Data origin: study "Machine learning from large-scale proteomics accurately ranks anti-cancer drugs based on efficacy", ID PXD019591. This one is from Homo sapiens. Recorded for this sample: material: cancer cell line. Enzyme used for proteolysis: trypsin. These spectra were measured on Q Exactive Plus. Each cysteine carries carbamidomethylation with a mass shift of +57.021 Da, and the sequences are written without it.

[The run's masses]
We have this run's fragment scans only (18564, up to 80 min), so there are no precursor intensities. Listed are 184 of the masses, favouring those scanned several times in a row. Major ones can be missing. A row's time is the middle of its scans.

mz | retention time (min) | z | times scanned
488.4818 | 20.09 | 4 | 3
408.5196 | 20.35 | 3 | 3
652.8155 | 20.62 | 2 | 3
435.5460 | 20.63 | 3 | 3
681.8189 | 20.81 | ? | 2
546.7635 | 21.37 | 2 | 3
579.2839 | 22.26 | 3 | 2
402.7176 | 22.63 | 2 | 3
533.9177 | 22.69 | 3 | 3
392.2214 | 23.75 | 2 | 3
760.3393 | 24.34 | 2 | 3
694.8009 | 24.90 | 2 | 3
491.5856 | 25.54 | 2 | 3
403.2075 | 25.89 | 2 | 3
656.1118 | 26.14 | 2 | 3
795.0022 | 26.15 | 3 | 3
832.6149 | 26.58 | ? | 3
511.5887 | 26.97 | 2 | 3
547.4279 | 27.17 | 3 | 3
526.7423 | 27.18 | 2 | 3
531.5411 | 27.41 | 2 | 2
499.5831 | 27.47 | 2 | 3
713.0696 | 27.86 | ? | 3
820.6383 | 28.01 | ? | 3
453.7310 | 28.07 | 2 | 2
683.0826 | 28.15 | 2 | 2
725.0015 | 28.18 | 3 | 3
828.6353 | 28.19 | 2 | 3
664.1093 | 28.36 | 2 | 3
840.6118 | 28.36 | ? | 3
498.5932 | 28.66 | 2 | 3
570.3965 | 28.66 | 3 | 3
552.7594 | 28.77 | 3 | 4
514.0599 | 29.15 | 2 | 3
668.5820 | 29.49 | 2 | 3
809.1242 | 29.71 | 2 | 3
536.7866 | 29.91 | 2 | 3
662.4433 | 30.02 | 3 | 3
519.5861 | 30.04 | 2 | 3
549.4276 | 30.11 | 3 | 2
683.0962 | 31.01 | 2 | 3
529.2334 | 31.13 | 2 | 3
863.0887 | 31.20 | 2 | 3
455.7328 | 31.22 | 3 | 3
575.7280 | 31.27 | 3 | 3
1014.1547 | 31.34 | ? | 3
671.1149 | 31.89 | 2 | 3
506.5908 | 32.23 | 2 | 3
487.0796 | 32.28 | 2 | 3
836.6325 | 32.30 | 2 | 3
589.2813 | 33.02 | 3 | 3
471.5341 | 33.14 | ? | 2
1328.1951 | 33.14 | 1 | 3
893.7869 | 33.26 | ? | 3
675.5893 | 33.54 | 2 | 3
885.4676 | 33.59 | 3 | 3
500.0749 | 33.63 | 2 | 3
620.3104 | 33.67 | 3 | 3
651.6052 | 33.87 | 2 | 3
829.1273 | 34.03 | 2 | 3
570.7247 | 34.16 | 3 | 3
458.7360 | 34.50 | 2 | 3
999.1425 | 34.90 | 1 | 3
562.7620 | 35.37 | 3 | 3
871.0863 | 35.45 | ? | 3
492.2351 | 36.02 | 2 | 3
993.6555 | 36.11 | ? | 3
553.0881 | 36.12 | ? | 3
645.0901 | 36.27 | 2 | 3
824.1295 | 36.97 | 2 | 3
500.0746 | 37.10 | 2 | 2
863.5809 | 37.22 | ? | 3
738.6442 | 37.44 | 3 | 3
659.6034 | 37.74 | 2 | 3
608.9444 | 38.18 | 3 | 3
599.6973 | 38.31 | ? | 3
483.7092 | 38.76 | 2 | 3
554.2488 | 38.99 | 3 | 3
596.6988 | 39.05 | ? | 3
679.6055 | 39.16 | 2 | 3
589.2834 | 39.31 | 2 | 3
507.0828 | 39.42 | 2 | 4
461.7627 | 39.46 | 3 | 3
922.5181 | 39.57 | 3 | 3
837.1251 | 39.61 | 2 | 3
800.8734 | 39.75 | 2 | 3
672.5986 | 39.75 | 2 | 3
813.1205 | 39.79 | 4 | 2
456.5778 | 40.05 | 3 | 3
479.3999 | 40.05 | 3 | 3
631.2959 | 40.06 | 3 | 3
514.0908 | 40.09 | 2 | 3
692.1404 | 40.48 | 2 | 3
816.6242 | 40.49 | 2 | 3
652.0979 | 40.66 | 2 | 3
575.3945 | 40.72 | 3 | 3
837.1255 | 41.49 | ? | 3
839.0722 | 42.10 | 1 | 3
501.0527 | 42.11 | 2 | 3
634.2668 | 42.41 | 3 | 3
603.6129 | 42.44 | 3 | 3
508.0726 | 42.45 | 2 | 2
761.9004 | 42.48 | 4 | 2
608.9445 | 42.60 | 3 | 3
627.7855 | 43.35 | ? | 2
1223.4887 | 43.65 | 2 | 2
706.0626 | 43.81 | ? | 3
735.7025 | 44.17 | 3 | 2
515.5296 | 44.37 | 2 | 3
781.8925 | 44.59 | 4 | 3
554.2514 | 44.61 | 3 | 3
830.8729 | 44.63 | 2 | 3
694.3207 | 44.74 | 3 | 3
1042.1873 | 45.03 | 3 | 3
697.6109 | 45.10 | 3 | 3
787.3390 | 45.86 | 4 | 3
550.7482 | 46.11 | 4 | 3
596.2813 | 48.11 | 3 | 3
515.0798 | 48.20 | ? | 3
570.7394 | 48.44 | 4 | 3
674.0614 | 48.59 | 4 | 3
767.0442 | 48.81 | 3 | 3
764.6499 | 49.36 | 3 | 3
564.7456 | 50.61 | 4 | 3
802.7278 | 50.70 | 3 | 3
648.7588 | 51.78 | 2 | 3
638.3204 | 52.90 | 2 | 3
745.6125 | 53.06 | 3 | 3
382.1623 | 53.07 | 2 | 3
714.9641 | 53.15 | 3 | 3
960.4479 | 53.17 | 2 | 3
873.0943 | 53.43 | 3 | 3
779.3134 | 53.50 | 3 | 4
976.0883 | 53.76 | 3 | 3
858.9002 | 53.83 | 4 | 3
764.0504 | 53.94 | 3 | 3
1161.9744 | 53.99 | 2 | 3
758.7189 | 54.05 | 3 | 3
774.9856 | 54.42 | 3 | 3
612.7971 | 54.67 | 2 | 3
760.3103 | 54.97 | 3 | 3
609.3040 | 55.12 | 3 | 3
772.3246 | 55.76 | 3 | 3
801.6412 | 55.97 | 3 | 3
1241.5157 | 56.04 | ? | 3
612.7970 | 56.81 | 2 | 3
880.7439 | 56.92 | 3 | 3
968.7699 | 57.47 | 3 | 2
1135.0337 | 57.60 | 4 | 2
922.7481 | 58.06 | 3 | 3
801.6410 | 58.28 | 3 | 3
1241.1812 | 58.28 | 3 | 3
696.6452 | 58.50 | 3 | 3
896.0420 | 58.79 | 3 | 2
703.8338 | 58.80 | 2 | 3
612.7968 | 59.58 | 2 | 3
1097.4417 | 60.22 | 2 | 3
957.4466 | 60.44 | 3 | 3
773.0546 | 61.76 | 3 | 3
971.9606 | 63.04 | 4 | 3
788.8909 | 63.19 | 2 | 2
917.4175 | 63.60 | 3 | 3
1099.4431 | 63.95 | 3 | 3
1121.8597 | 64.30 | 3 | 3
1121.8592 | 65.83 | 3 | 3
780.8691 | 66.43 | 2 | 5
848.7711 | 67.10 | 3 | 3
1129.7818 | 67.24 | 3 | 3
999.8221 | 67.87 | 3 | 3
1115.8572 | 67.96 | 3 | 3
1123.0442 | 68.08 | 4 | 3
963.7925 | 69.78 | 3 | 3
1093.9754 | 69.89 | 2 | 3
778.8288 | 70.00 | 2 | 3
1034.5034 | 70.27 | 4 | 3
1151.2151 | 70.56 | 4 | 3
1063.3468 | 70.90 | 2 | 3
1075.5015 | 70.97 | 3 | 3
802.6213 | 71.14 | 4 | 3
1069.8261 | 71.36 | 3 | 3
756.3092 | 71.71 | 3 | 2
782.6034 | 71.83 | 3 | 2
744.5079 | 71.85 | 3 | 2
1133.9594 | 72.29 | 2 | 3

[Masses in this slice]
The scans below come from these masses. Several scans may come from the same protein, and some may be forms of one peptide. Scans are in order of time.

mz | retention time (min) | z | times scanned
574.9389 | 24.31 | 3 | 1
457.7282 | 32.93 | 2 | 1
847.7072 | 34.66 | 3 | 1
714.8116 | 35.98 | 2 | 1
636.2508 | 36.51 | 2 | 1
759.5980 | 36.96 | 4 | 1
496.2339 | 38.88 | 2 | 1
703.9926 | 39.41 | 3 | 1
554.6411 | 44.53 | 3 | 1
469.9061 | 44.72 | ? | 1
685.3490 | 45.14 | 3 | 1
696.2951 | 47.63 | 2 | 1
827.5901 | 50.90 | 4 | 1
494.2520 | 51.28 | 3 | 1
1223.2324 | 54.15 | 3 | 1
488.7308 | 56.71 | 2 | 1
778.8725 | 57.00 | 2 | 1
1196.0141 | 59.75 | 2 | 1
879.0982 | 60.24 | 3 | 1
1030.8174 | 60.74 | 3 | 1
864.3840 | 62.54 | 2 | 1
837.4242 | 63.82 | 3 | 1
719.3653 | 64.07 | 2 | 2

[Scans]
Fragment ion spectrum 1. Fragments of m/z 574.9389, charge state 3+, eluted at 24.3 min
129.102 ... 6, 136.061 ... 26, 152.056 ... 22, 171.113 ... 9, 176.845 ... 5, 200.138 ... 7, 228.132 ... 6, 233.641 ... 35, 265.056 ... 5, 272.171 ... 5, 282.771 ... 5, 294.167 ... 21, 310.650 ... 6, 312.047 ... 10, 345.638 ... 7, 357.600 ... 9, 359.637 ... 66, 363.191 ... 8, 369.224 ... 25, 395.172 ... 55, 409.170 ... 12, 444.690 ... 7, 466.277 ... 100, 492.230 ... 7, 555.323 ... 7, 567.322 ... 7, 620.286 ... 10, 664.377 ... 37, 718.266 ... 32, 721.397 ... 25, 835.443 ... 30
Assignments: y_2 = 272.171; y_3 = 369.224; y_4 = 466.277; y_4^2+ = 233.641; y_5 = 567.322; y_6 = 664.377; y_7 = 721.397; y_8 = 835.443; b_2 = 294.167; b_5 = 718.266; b_5^2+ = 359.637; b_6^2+ = 409.170; b_7^2+ = 444.690; b_3-H3PO4 = 363.191; b_4-H3PO4 = 492.230; b_5-H3PO4 = 620.286; b_5-H3PO4^2+ = 310.650; internal VA = 171.113; internal QV-CO = 200.138; internal QV = 228.132
Interpretation: RHS(ph)EQVANGPTPPPR
Estimated probability: 99%
Competing matches: none
From: Protein FAM83G (FAM83G, A6ND36)

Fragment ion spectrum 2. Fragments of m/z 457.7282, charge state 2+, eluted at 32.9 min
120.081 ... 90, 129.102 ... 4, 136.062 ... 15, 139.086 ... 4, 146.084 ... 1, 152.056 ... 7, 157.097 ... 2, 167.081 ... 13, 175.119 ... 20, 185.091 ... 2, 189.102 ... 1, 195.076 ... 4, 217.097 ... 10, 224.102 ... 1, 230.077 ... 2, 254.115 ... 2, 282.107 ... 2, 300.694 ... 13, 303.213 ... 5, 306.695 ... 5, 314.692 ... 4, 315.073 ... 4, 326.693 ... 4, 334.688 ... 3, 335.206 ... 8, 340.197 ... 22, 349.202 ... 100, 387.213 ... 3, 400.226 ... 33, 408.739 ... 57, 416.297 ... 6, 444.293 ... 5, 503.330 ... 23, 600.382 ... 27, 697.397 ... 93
Assignments: y_1 = 175.119; y_2 = 303.213; y_3 = 416.297; y_4 = 503.330; y_5 = 600.382; y_5^2+ = 300.694; b_2 = 315.073; y_6-H3PO4^2+ = 335.206; b_2-H3PO4 = 217.097; prec-H3PO4^2+ = 408.739; internal PS-CO = 157.097; internal PS-H2O = 167.081; internal PS = 185.091; Imm-F = 120.081
Interpretation: FS(ph)PSLKR
Estimated probability: 99%
Competing matches: none
From: Uncharacterized protein KIAA0930 (KIAA0930, Q6ICG6)

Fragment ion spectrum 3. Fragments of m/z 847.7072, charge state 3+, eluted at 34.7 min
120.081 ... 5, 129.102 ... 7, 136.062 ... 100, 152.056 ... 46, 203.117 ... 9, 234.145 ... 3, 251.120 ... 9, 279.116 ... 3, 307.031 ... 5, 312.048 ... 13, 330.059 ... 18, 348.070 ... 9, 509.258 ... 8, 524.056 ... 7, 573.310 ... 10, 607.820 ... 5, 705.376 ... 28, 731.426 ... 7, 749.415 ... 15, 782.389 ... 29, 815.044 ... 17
Assignments: y_2 = 234.145; y_5 = 509.258; y_7 = 705.376; y_11^2+ = 573.310; b_2 = 279.116; y_1-H2O = 129.102; y_12-H3PO4^2+ = 607.820; a_2 = 251.120; prec-H3PO4^3+ = 815.044; Imm-F = 120.081
Interpretation: FMEQSRS(ph)PSVS(ph)PSKQPVSTSSK
Estimated probability: 50%
Competing matches: FMEQS(ph)RSPSVS(ph)PSKQPVSTSSK, 15%; FMEQSRSPS(ph)VS(ph)PSKQPVSTSSK, 10%
The fragments leave the site open.
From: Syndetin (VPS50, Q96JG6), if the peptide is right

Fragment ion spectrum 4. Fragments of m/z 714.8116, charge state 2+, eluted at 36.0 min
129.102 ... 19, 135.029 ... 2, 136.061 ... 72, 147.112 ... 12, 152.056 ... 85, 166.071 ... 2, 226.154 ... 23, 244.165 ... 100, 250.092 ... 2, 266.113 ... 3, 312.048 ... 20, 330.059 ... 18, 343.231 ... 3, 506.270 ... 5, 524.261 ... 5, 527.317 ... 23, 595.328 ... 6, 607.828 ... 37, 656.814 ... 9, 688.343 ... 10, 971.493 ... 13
Assignments: y_1 = 147.112; y_2 = 244.165; y_3 = 343.231; y_5 = 527.317; y_9^2+ = 524.261; y_1-H2O = 129.102; y_2-H2O = 226.154
Interpretation: (ac)-ATS(ph)PQKS(ph)PSVPK
Estimated probability: 50%
Competing matches: (ac)-AT(ph)SPQKS(ph)PSVPK, 35%
The fragments leave the site open.
From: Alpha-parvin (PARVA, Q9NVD7)

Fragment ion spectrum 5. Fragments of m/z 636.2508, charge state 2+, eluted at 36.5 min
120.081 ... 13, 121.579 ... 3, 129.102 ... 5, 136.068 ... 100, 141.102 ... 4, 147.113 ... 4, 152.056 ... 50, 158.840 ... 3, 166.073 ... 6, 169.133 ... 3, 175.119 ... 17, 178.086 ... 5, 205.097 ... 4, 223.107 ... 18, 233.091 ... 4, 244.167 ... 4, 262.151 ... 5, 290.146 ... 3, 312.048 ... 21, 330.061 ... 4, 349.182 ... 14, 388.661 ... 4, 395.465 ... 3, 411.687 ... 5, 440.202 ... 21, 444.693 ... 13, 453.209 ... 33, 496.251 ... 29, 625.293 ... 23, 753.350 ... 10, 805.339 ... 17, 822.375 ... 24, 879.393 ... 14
Assignments: y_1 = 175.119; y_2 = 262.151; y_3 = 349.182; y_4 = 496.251; y_5 = 625.293; y_6 = 753.350; y_7-H3PO4 = 822.375; y_7-H3PO4^2+ = 411.687; b_2-H2O = 233.091; a_2 = 223.107; Imm-F = 120.081
Interpretation: YSTS(ph)QEFSSR
Estimated probability: 90%
Competing matches: YS(ph)TSQEFSSR, 10%
The fragments leave the site open.
From: Protein FAM171A1 (FAM171A1, Q5VUB5)

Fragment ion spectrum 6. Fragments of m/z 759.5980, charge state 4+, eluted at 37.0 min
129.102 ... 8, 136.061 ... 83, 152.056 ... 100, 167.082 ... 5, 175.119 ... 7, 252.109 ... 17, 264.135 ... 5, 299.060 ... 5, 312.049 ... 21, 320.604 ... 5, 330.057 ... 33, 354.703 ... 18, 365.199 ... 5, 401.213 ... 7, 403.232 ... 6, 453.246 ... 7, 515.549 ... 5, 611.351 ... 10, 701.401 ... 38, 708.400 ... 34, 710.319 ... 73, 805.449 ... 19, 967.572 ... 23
Assignments: y_1 = 175.119; y_3 = 401.213; y_5 = 611.351; y_6 = 708.400; y_6^2+ = 354.703; y_7 = 805.449; y_7^2+ = 403.232; b_2 = 252.109; b_3 = 365.199
Interpretation: HNIAGTTHSGAEKDVDVSEDS(ph)PPPLPER
Estimated probability: 55%
Competing matches: HNIAGTTHSGAEKDVDVS(ph)EDSPPPLPER, 10%; HNIAGTTHS(ph)GAEKDVDVSEDSPPPLPER, 10%; HNIAGTT(ph)HSGAEKDVDVSEDSPPPLPER, 5%
The fragments leave the site open.
From: Tyrosine-protein phosphatase non-receptor type 12 (PTPN12, Q05209)

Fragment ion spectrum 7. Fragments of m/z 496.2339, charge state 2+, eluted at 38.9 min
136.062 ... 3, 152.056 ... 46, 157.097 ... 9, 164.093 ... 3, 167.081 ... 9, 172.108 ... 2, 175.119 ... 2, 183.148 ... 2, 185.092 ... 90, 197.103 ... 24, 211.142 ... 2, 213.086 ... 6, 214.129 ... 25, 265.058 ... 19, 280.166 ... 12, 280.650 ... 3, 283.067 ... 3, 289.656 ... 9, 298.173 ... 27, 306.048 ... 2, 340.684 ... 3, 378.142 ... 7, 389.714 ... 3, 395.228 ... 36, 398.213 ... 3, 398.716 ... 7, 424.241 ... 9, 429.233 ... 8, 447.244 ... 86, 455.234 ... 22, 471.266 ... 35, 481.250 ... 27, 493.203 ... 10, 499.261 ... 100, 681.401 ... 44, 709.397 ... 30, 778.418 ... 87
Assignments: y_2 = 283.067; y_4 = 493.203; b_2 = 214.129; b_4 = 398.213; b_5 = 499.261; b_7 = 709.397; y_2-H3PO4 = 185.092; y_2-H2O = 265.058; y_3-H3PO4 = 298.173; y_3-H2O = 378.142; y_4-H3PO4 = 395.228; b_2-NH3 = 197.103; b_5-H2O = 481.250; b_6-H2O^2+ = 289.656; b_8-H3PO4 = 778.418; b_8-H3PO4^2+ = 389.714; a_5 = 471.266; a_7 = 681.401; prec-H3PO4^2+ = 447.244; internal PL-CO = 183.148; internal PL = 211.142
Interpretation: GRPSTPLS(ph)P
Estimated probability: 99%
Competing matches: none
From: Testis-specific basic protein Y 1 (VCY, O14598)

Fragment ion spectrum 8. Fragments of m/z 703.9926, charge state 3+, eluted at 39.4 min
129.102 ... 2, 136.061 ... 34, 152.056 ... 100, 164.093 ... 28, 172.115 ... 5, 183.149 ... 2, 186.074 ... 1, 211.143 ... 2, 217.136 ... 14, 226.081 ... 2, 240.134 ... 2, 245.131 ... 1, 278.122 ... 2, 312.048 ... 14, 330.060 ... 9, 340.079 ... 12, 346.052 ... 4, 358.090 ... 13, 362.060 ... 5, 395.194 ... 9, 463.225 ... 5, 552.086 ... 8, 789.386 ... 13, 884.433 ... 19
Assignments: y_5 = 463.225; y_9 = 789.386; y_9^2+ = 395.194; b_2 = 245.131; y_20-H3PO4^2+ = 884.433; a_2 = 217.136
Interpretation: MIPLEKPGSGGSS(ph)PGATSGSGR
Estimated probability: 40%
Competing matches: MIPLEKPGS(ph)GGSSPGATSGSGR, 10%; MIPLEKPGSGGS(ph)SPGATSGSGR, 10%
The fragments leave the site open.
From: Serine/threonine-protein kinase 17A (STK17A, Q9UEE5), if the peptide is right

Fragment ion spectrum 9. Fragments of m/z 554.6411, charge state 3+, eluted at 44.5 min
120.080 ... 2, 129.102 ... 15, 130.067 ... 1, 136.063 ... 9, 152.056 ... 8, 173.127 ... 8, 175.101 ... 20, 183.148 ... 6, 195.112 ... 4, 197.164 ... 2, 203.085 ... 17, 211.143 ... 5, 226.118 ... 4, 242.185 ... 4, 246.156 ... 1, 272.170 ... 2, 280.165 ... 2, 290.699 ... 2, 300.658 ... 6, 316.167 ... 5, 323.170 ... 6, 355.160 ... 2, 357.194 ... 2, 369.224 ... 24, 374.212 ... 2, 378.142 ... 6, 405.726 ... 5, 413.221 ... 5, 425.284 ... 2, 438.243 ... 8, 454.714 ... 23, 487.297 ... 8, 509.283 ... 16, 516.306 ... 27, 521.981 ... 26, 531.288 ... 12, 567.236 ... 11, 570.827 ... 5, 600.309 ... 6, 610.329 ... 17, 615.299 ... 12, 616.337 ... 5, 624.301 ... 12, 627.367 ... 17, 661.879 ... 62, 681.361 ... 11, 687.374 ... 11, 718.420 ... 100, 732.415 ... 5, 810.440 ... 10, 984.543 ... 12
Assignments: y_2 = 246.156; y_3 = 374.212; y_4 = 487.297; y_5 = 616.337; y_6 = 687.374; y_9 = 984.543; y_10^2+ = 570.827; y_11^2+ = 627.367; b_2 = 242.185; y_12-H3PO4^2+ = 661.879; y_13-H3PO4^2+ = 718.420; b_5-H3PO4^2+ = 290.699; prec-H3PO4^3+ = 521.981
Interpretation: KLS(ph)LRPTVAELQAR
Estimated probability: 99%
Competing matches: none
From: Phosphatase and actin regulator 2 (PHACTR2, O75167)

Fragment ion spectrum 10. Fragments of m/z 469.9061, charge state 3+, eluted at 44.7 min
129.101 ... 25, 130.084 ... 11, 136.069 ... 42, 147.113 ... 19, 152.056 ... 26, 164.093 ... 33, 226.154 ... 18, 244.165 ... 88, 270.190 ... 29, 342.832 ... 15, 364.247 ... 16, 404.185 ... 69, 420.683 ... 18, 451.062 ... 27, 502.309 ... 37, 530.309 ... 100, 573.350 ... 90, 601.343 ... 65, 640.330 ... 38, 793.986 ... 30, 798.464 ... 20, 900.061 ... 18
Assignments: y_1 = 147.113; y_2 = 244.165; y_7^2+ = 404.185; b_2 = 270.190; b_4 = 530.309; b_5 = 601.343; y_1-H2O = 129.101; y_1-NH3 = 130.084; y_2-H2O = 226.154; a_4 = 502.309; a_5 = 573.350
Interpretation: RIPYAPS(ph)GEIPK
Estimated probability: 90%
Competing matches: none
From: UDP-glucose 6-dehydrogenase (UGDH, O60701)

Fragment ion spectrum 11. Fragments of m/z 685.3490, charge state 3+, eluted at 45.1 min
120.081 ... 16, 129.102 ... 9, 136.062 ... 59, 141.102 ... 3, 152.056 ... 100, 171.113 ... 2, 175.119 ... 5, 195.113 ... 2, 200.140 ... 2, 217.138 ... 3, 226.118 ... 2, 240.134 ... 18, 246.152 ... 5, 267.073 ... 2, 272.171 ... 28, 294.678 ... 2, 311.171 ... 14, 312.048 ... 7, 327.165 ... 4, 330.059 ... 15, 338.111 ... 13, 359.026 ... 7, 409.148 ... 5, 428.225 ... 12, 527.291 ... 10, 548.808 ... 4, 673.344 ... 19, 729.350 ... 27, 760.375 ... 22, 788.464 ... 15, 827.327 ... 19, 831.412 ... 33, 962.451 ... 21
Assignments: y_1 = 175.119; y_2 = 272.171; y_7 = 827.327; b_2 = 200.140; b_5^2+ = 246.152; b_6^2+ = 294.678; b_8 = 788.464; y_4-H3PO4 = 428.225; y_5-H3PO4 = 527.291; y_7-H3PO4 = 729.350; b_11-H2O^2+ = 548.808; internal PTQ = 327.165
Interpretation: KAPPPPISPTQLSDVSS(ph)PR
Estimated probability: 80%
Competing matches: KAPPPPISPTQLSDVS(ph)SPR, 15%
The fragments leave the site open.
From: Ankycorbin (RAI14, Q9P0K7)

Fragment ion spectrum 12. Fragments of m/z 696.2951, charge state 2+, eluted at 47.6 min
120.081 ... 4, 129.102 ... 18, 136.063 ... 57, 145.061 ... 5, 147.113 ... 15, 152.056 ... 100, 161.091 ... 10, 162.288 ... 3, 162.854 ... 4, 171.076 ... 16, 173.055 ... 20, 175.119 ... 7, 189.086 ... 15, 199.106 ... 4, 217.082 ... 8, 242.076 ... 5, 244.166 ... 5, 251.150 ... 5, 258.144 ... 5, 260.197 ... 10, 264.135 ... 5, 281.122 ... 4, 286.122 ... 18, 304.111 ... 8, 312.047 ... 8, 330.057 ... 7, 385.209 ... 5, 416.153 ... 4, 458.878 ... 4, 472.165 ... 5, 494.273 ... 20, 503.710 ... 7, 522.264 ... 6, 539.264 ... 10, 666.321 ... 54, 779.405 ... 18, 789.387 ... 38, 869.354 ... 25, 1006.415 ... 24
Assignments: y_1 = 175.119; y_4 = 494.273; y_6 = 666.321; y_7 = 779.405; b_2 = 217.082; b_3 = 304.111; y_10-H3PO4^2+ = 539.264; a_2 = 189.086; Imm-F = 120.081
Interpretation: TDSQT(ph)IGDFATR
Estimated probability: 75%
Competing matches: TDS(ph)QTIGDFATR, 20%
The fragments leave the site open.
From: Isoform 2 of GRB2-associated-binding protein 1 (GAB1, Q13480-2)

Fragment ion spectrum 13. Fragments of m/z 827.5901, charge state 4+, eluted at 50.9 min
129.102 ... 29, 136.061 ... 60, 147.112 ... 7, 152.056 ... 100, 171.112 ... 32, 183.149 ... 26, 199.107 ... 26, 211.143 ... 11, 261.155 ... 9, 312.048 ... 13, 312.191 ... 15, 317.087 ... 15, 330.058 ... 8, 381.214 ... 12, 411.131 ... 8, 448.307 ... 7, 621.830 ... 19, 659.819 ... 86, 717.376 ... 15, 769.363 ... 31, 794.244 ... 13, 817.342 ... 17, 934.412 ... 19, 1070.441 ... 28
Assignments: y_1 = 147.112; y_2 = 261.155; y_12^2+ = 659.819; b_2 = 199.107; b_3 = 312.191; y_1-H2O = 129.102; b_4-H2O = 381.214; a_2 = 171.112
Interpretation: TPLSFTNPLHS(ph)DDS(ph)DSDERNSDGAVTQNK
Estimated probability: 10%
Competing matches: TPLSFT(ph)NPLHSDDS(ph)DSDERNSDGAVTQNK, 5%; TPLS(ph)FTNPLHSDDS(ph)DSDERNSDGAVTQNK, 5%; TPLSFTNPLHS(ph)DDSDS(ph)DERNSDGAVTQNK, 5%
The fragments leave the site open.
From: Tyrosine-protein phosphatase non-receptor type 12 (PTPN12, Q05209), if the peptide is right

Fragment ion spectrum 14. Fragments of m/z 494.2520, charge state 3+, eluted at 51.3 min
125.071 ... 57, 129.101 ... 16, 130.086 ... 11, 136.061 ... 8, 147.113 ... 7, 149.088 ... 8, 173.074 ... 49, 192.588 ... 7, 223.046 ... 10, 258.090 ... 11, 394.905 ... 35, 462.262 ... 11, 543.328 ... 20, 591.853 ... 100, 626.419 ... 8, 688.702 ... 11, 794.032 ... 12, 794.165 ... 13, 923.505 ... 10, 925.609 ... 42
Assignments: y_1 = 147.113; y_8 = 925.609; y_9^2+ = 543.328; y_10^2+ = 591.853; y_10^3+ = 394.905; y_1-H2O = 129.101; y_1-NH3 = 130.086; internal PC = 258.090
Interpretation: S(ph)MPCSVIRPILK
Estimated probability: 90%
Competing matches: none
From: M-phase inducer phosphatase 2 (CDC25B, P30305)

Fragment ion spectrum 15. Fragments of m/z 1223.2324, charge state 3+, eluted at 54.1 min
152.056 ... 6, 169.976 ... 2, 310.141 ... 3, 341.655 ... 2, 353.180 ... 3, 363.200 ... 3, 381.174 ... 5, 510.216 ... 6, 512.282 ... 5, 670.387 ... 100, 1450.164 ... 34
Assignments: y_3 = 363.200; y_6 = 670.387; b_3 = 310.141; b_4 = 381.174; b_5 = 510.216; a_4 = 353.180
Interpretation: (pyro)-QPTAEGSGSDAHSVESLTAQNLSLHSGTAT(ph)PPLTSR
Estimated probability: 15%
Competing matches: (pyro)-QPTAEGSGSDAHSVESLTAQNLSLHS(ph)GTATPPLTSR, 10%; (pyro)-QPTAEGSGSDAHSVESLTAQNLS(ph)LHSGTATPPLTSR, 5%; (pyro)-QPTAEGSGSDAHS(ph)VESLTAQNLSLHSGTATPPLTSR, 5%
The fragments leave the site open.
From: CAP-Gly domain-containing linker protein 2 (CLIP2, Q9UDT6), if the peptide is right

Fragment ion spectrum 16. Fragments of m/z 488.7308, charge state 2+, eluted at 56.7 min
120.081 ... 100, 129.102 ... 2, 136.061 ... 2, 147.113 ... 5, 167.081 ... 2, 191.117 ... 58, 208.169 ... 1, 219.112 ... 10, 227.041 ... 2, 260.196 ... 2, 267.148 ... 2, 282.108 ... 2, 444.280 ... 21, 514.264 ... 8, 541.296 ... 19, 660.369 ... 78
Assignments: y_1 = 147.113; y_2 = 260.196; y_4 = 444.280; b_2 = 219.112; y_1-H2O = 129.102; y_6-H3PO4 = 660.369; a_2 = 191.117; Imm-F = 120.081
Interpretation: AFFS(ph)PSLK
Estimated probability: 99%
Competing matches: none
From: Uncharacterized protein KIAA0930 (KIAA0930, Q6ICG6)

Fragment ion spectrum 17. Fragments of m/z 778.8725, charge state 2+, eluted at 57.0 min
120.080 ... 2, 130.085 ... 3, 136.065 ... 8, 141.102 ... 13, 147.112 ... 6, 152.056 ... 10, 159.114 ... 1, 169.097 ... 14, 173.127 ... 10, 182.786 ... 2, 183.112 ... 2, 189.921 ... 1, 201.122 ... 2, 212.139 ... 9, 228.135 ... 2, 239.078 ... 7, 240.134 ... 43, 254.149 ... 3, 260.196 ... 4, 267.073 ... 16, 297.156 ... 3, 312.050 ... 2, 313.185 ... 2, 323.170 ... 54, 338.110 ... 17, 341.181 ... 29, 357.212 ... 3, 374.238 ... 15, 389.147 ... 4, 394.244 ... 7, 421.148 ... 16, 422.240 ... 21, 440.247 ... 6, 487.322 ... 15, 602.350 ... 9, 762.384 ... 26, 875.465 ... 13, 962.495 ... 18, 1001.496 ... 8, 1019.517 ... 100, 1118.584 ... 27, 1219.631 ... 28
Assignments: y_1 = 147.112; y_2 = 260.196; y_3 = 374.238; y_4 = 487.322; y_5 = 602.350; y_6 = 762.384; y_7 = 875.465; y_8 = 962.495; y_9 = 1019.517; y_10 = 1118.584; y_11 = 1219.631; b_2 = 267.073; b_3 = 338.110; y_1-NH3 = 130.085; y_3-NH3 = 357.212; b_2-H3PO4 = 169.097; b_3-H3PO4 = 240.134; b_4-H3PO4 = 341.181; b_4-H2O = 421.148; b_5-H3PO4 = 440.247; a_2 = 239.078; internal TV-CO = 173.127; internal TV-H2O = 183.112; internal TV = 201.122; internal LN = 228.135; internal ICD = 389.147
Interpretation: S(ph)VATVGSICDLNLK
Estimated probability: 99%
Competing matches: none
From: Filamin-B (FLNB, O75369)

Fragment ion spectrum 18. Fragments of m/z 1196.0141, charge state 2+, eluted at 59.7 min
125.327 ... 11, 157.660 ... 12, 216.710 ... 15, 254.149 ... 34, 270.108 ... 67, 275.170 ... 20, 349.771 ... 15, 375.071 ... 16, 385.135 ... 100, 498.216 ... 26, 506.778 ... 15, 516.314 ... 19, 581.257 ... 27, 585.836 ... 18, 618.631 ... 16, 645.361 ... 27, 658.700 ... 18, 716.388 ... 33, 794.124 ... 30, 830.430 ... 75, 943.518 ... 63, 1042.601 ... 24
Assignments: y_2 = 275.170; y_4 = 516.314; y_5 = 645.361; y_6 = 716.388; y_7 = 830.430; y_8 = 943.518; y_9 = 1042.601; b_3-H3PO4 = 270.108; b_4-H3PO4 = 385.135; b_5-H3PO4 = 498.216
Interpretation: S(ph)AEDLTDGSYDDVLNAEQLQK
Estimated probability: 95%
Competing matches: none
From: Isoform 2 of Armadillo repeat-containing protein 10 (ARMC10, Q8N2F6-2) (or a close relative)

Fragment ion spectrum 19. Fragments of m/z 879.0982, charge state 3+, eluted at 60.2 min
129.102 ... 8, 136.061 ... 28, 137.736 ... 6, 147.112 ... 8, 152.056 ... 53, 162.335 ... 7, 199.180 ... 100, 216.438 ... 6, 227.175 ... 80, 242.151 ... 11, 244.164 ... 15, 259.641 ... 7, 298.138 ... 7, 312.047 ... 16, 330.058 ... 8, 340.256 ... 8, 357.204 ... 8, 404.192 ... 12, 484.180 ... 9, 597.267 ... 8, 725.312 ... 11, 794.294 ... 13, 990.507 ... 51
Assignments: y_1 = 147.112; y_2 = 244.164; y_3 = 404.192; y_8 = 990.507; b_2 = 227.175; b_3 = 340.256; y_1-H2O = 129.102; a_2 = 199.180; internal IQ = 242.151
Interpretation: LIIQS(ph)SN(deam)GHITTTPTPTQFLCPK
Estimated probability: 70%
Competing matches: none
From: Transcription factor Jun (JUN, P05412), if the peptide is right

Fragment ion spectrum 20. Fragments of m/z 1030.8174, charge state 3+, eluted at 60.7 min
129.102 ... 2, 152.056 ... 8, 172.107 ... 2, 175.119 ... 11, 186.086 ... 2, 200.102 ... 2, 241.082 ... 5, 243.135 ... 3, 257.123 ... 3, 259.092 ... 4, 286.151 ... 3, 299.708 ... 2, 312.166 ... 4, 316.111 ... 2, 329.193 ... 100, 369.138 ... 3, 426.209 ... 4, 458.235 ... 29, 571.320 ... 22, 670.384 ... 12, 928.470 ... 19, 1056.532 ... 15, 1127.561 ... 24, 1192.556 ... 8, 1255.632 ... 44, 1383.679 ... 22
Assignments: y_1 = 175.119; y_3 = 329.193; y_4 = 458.235; y_5 = 571.320; y_6 = 670.384; y_8 = 928.470; y_9 = 1056.532; y_10 = 1127.561; y_12 = 1255.632; y_14 = 1383.679; b_2 = 286.151; b_12 = 1192.556; y_3-NH3 = 312.166; b_4-H3PO4 = 426.209; internal AQ-CO = 172.107; internal GAG = 186.086; internal AQ = 200.102; internal EE-H2O = 241.082; internal LE = 243.135; internal GAGA = 257.123; internal EE = 259.092; internal EEG = 316.111
Interpretation: RES(ph)AASGLGGLLEEEGAGAGAAQEEVLEPGR
Estimated probability: 75%
Competing matches: RESAAS(ph)GLGGLLEEEGAGAGAAQEEVLEPGR, 15%
The fragments leave the site open.
From: 182 kDa tankyrase-1-binding protein (TNKS1BP1, Q9C0C2)

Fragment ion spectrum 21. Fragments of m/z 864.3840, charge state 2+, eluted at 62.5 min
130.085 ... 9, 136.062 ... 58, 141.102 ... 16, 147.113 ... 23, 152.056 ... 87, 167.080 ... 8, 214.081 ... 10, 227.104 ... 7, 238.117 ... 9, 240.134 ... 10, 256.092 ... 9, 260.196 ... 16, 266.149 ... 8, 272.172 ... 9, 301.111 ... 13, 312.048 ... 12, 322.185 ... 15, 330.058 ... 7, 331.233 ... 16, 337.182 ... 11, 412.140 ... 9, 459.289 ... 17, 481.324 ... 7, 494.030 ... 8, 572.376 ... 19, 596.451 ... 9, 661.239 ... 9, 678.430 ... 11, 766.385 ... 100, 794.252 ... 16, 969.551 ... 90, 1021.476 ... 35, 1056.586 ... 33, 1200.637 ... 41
Assignments: y_1 = 147.113; y_2 = 260.196; y_3 = 331.233; y_4 = 459.289; y_5 = 572.376; y_8 = 969.551; y_9 = 1056.586; y_11 = 1200.637; y_1-NH3 = 130.085; b_3-H3PO4 = 214.081; b_4-H3PO4 = 301.111; b_8-H3PO4 = 661.239
Interpretation: S(ph)SGSEGSSPNWLQALK
Estimated probability: 45%
Competing matches: SS(ph)GSEGSSPNWLQALK, 35%; SSGS(ph)EGSSPNWLQALK, 20%
The fragments leave the site open.
From: 182 kDa tankyrase-1-binding protein (TNKS1BP1, Q9C0C2)

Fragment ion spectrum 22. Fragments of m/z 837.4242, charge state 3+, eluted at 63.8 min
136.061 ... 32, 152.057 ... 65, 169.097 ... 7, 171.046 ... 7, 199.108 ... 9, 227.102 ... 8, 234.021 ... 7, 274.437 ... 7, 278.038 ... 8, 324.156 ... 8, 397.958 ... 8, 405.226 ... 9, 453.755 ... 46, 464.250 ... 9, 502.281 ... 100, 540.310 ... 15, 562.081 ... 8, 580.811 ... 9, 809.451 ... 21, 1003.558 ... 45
Assignments: y_5 = 540.310; y_8 = 809.451; y_8^2+ = 405.226; y_9^2+ = 453.755; y_10 = 1003.558; y_10^2+ = 502.281; internal PA = 169.097; internal TP = 199.108; internal PE = 227.102; internal PEP = 324.156; internal PPPAT = 464.250
Interpretation: T(ph)VSFSAIEVVPAPEPPPATPPQAK
Estimated probability: 25%
Competing matches: TVSFS(ph)AIEVVPAPEPPPATPPQAK, 20%; TVS(ph)FSAIEVVPAPEPPPATPPQAK, 15%
The fragments leave the site open.
From: Histone-lysine N-methyltransferase SETD1A (SETD1A, O15047), if the peptide is right

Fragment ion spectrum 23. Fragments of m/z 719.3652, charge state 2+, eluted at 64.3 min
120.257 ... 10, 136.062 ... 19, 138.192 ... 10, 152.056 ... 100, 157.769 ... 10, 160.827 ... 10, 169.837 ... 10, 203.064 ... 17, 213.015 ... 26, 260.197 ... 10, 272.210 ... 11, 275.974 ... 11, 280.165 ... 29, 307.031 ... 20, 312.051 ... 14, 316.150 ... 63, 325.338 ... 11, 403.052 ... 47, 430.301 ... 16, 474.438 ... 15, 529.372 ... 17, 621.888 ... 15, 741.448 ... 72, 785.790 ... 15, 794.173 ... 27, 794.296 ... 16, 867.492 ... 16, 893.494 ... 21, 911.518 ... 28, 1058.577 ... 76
Assignments: y_2 = 260.197; y_4 = 430.301; y_5 = 529.372; y_7 = 741.448; b_2 = 203.064; b_3 = 316.150; y_9-H3PO4 = 911.518
Interpretation: SDLLTS(ph)PDVGLLK
Estimated probability: 65%
Competing matches: SDLLT(ph)SPDVGLLK, 35%
The fragments leave the site open.
From: Transcription factor Jun (JUN, P05412)

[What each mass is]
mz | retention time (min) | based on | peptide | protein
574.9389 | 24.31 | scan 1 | RHS(ph)EQVANGPTPPPR | FAM83G
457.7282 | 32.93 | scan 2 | FS(ph)PSLKR | KIAA0930
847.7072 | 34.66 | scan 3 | FMEQSRS(ph)PSVS(ph)PSKQPVSTSSK (uncertain) | VPS50, if the peptide is right
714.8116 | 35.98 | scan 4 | (ac)-ATS(ph)PQKS(ph)PSVPK (site uncertain) | PARVA
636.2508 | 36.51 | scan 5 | YSTS(ph)QEFSSR (site uncertain) | FAM171A1
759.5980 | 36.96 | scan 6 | HNIAGTTHSGAEKDVDVSEDS(ph)PPPLPER (site uncertain) | PTPN12
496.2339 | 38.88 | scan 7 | GRPSTPLS(ph)P | VCY
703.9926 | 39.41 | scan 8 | MIPLEKPGSGGSS(ph)PGATSGSGR (only a guess) | STK17A, if the peptide is right
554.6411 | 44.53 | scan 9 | KLS(ph)LRPTVAELQAR | PHACTR2
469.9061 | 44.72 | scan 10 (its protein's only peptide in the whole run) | RIPYAPS(ph)GEIPK | UGDH (rests on one peptide)
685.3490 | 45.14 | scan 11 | KAPPPPISPTQLSDVSS(ph)PR (site uncertain) | RAI14
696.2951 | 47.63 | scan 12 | TDSQT(ph)IGDFATR (site uncertain) | GAB1
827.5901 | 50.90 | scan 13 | TPLSFTNPLHS(ph)DDS(ph)DSDERNSDGAVTQNK (only a guess) | PTPN12, if the peptide is right
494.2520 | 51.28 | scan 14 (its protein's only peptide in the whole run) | S(ph)MPCSVIRPILK | CDC25B (rests on one peptide)
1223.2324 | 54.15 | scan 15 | (pyro)-QPTAEGSGSDAHSVESLTAQNLSLHSGTAT(ph)PPLTSR (only a guess) | CLIP2, if the peptide is right
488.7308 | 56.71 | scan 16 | AFFS(ph)PSLK | KIAA0930
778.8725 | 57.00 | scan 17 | S(ph)VATVGSICDLNLK | FLNB
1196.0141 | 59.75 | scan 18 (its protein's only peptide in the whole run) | S(ph)AEDLTDGSYDDVLNAEQLQK | ARMC10 (or a close relative) (rests on one peptide)
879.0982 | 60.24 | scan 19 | LIIQS(ph)SN(deam)GHITTTPTPTQFLCPK (uncertain) | JUN, if the peptide is right
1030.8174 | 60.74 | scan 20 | RES(ph)AASGLGGLLEEEGAGAGAAQEEVLEPGR (site uncertain) | TNKS1BP1
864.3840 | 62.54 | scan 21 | S(ph)SGSEGSSPNWLQALK (site uncertain) | TNKS1BP1
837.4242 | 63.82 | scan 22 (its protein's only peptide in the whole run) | T(ph)VSFSAIEVVPAPEPPPATPPQAK (only a guess) | SETD1A, if the peptide is right (rests on one peptide)
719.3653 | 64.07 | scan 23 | SDLLTS(ph)PDVGLLK (site uncertain) | JUN

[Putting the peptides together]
- Scans 2 and 16: 2 peptides of Uncharacterized protein KIAA0930 (KIAA0930, Q6ICG6). These scans cover residues 301-309 of its 404 residues.
- Scans 20 and 21: 2 peptides of 182 kDa tankyrase-1-binding protein (TNKS1BP1, Q9C0C2). These scans cover residues 1471-1501 and 1708-1723 of its 1729 residues.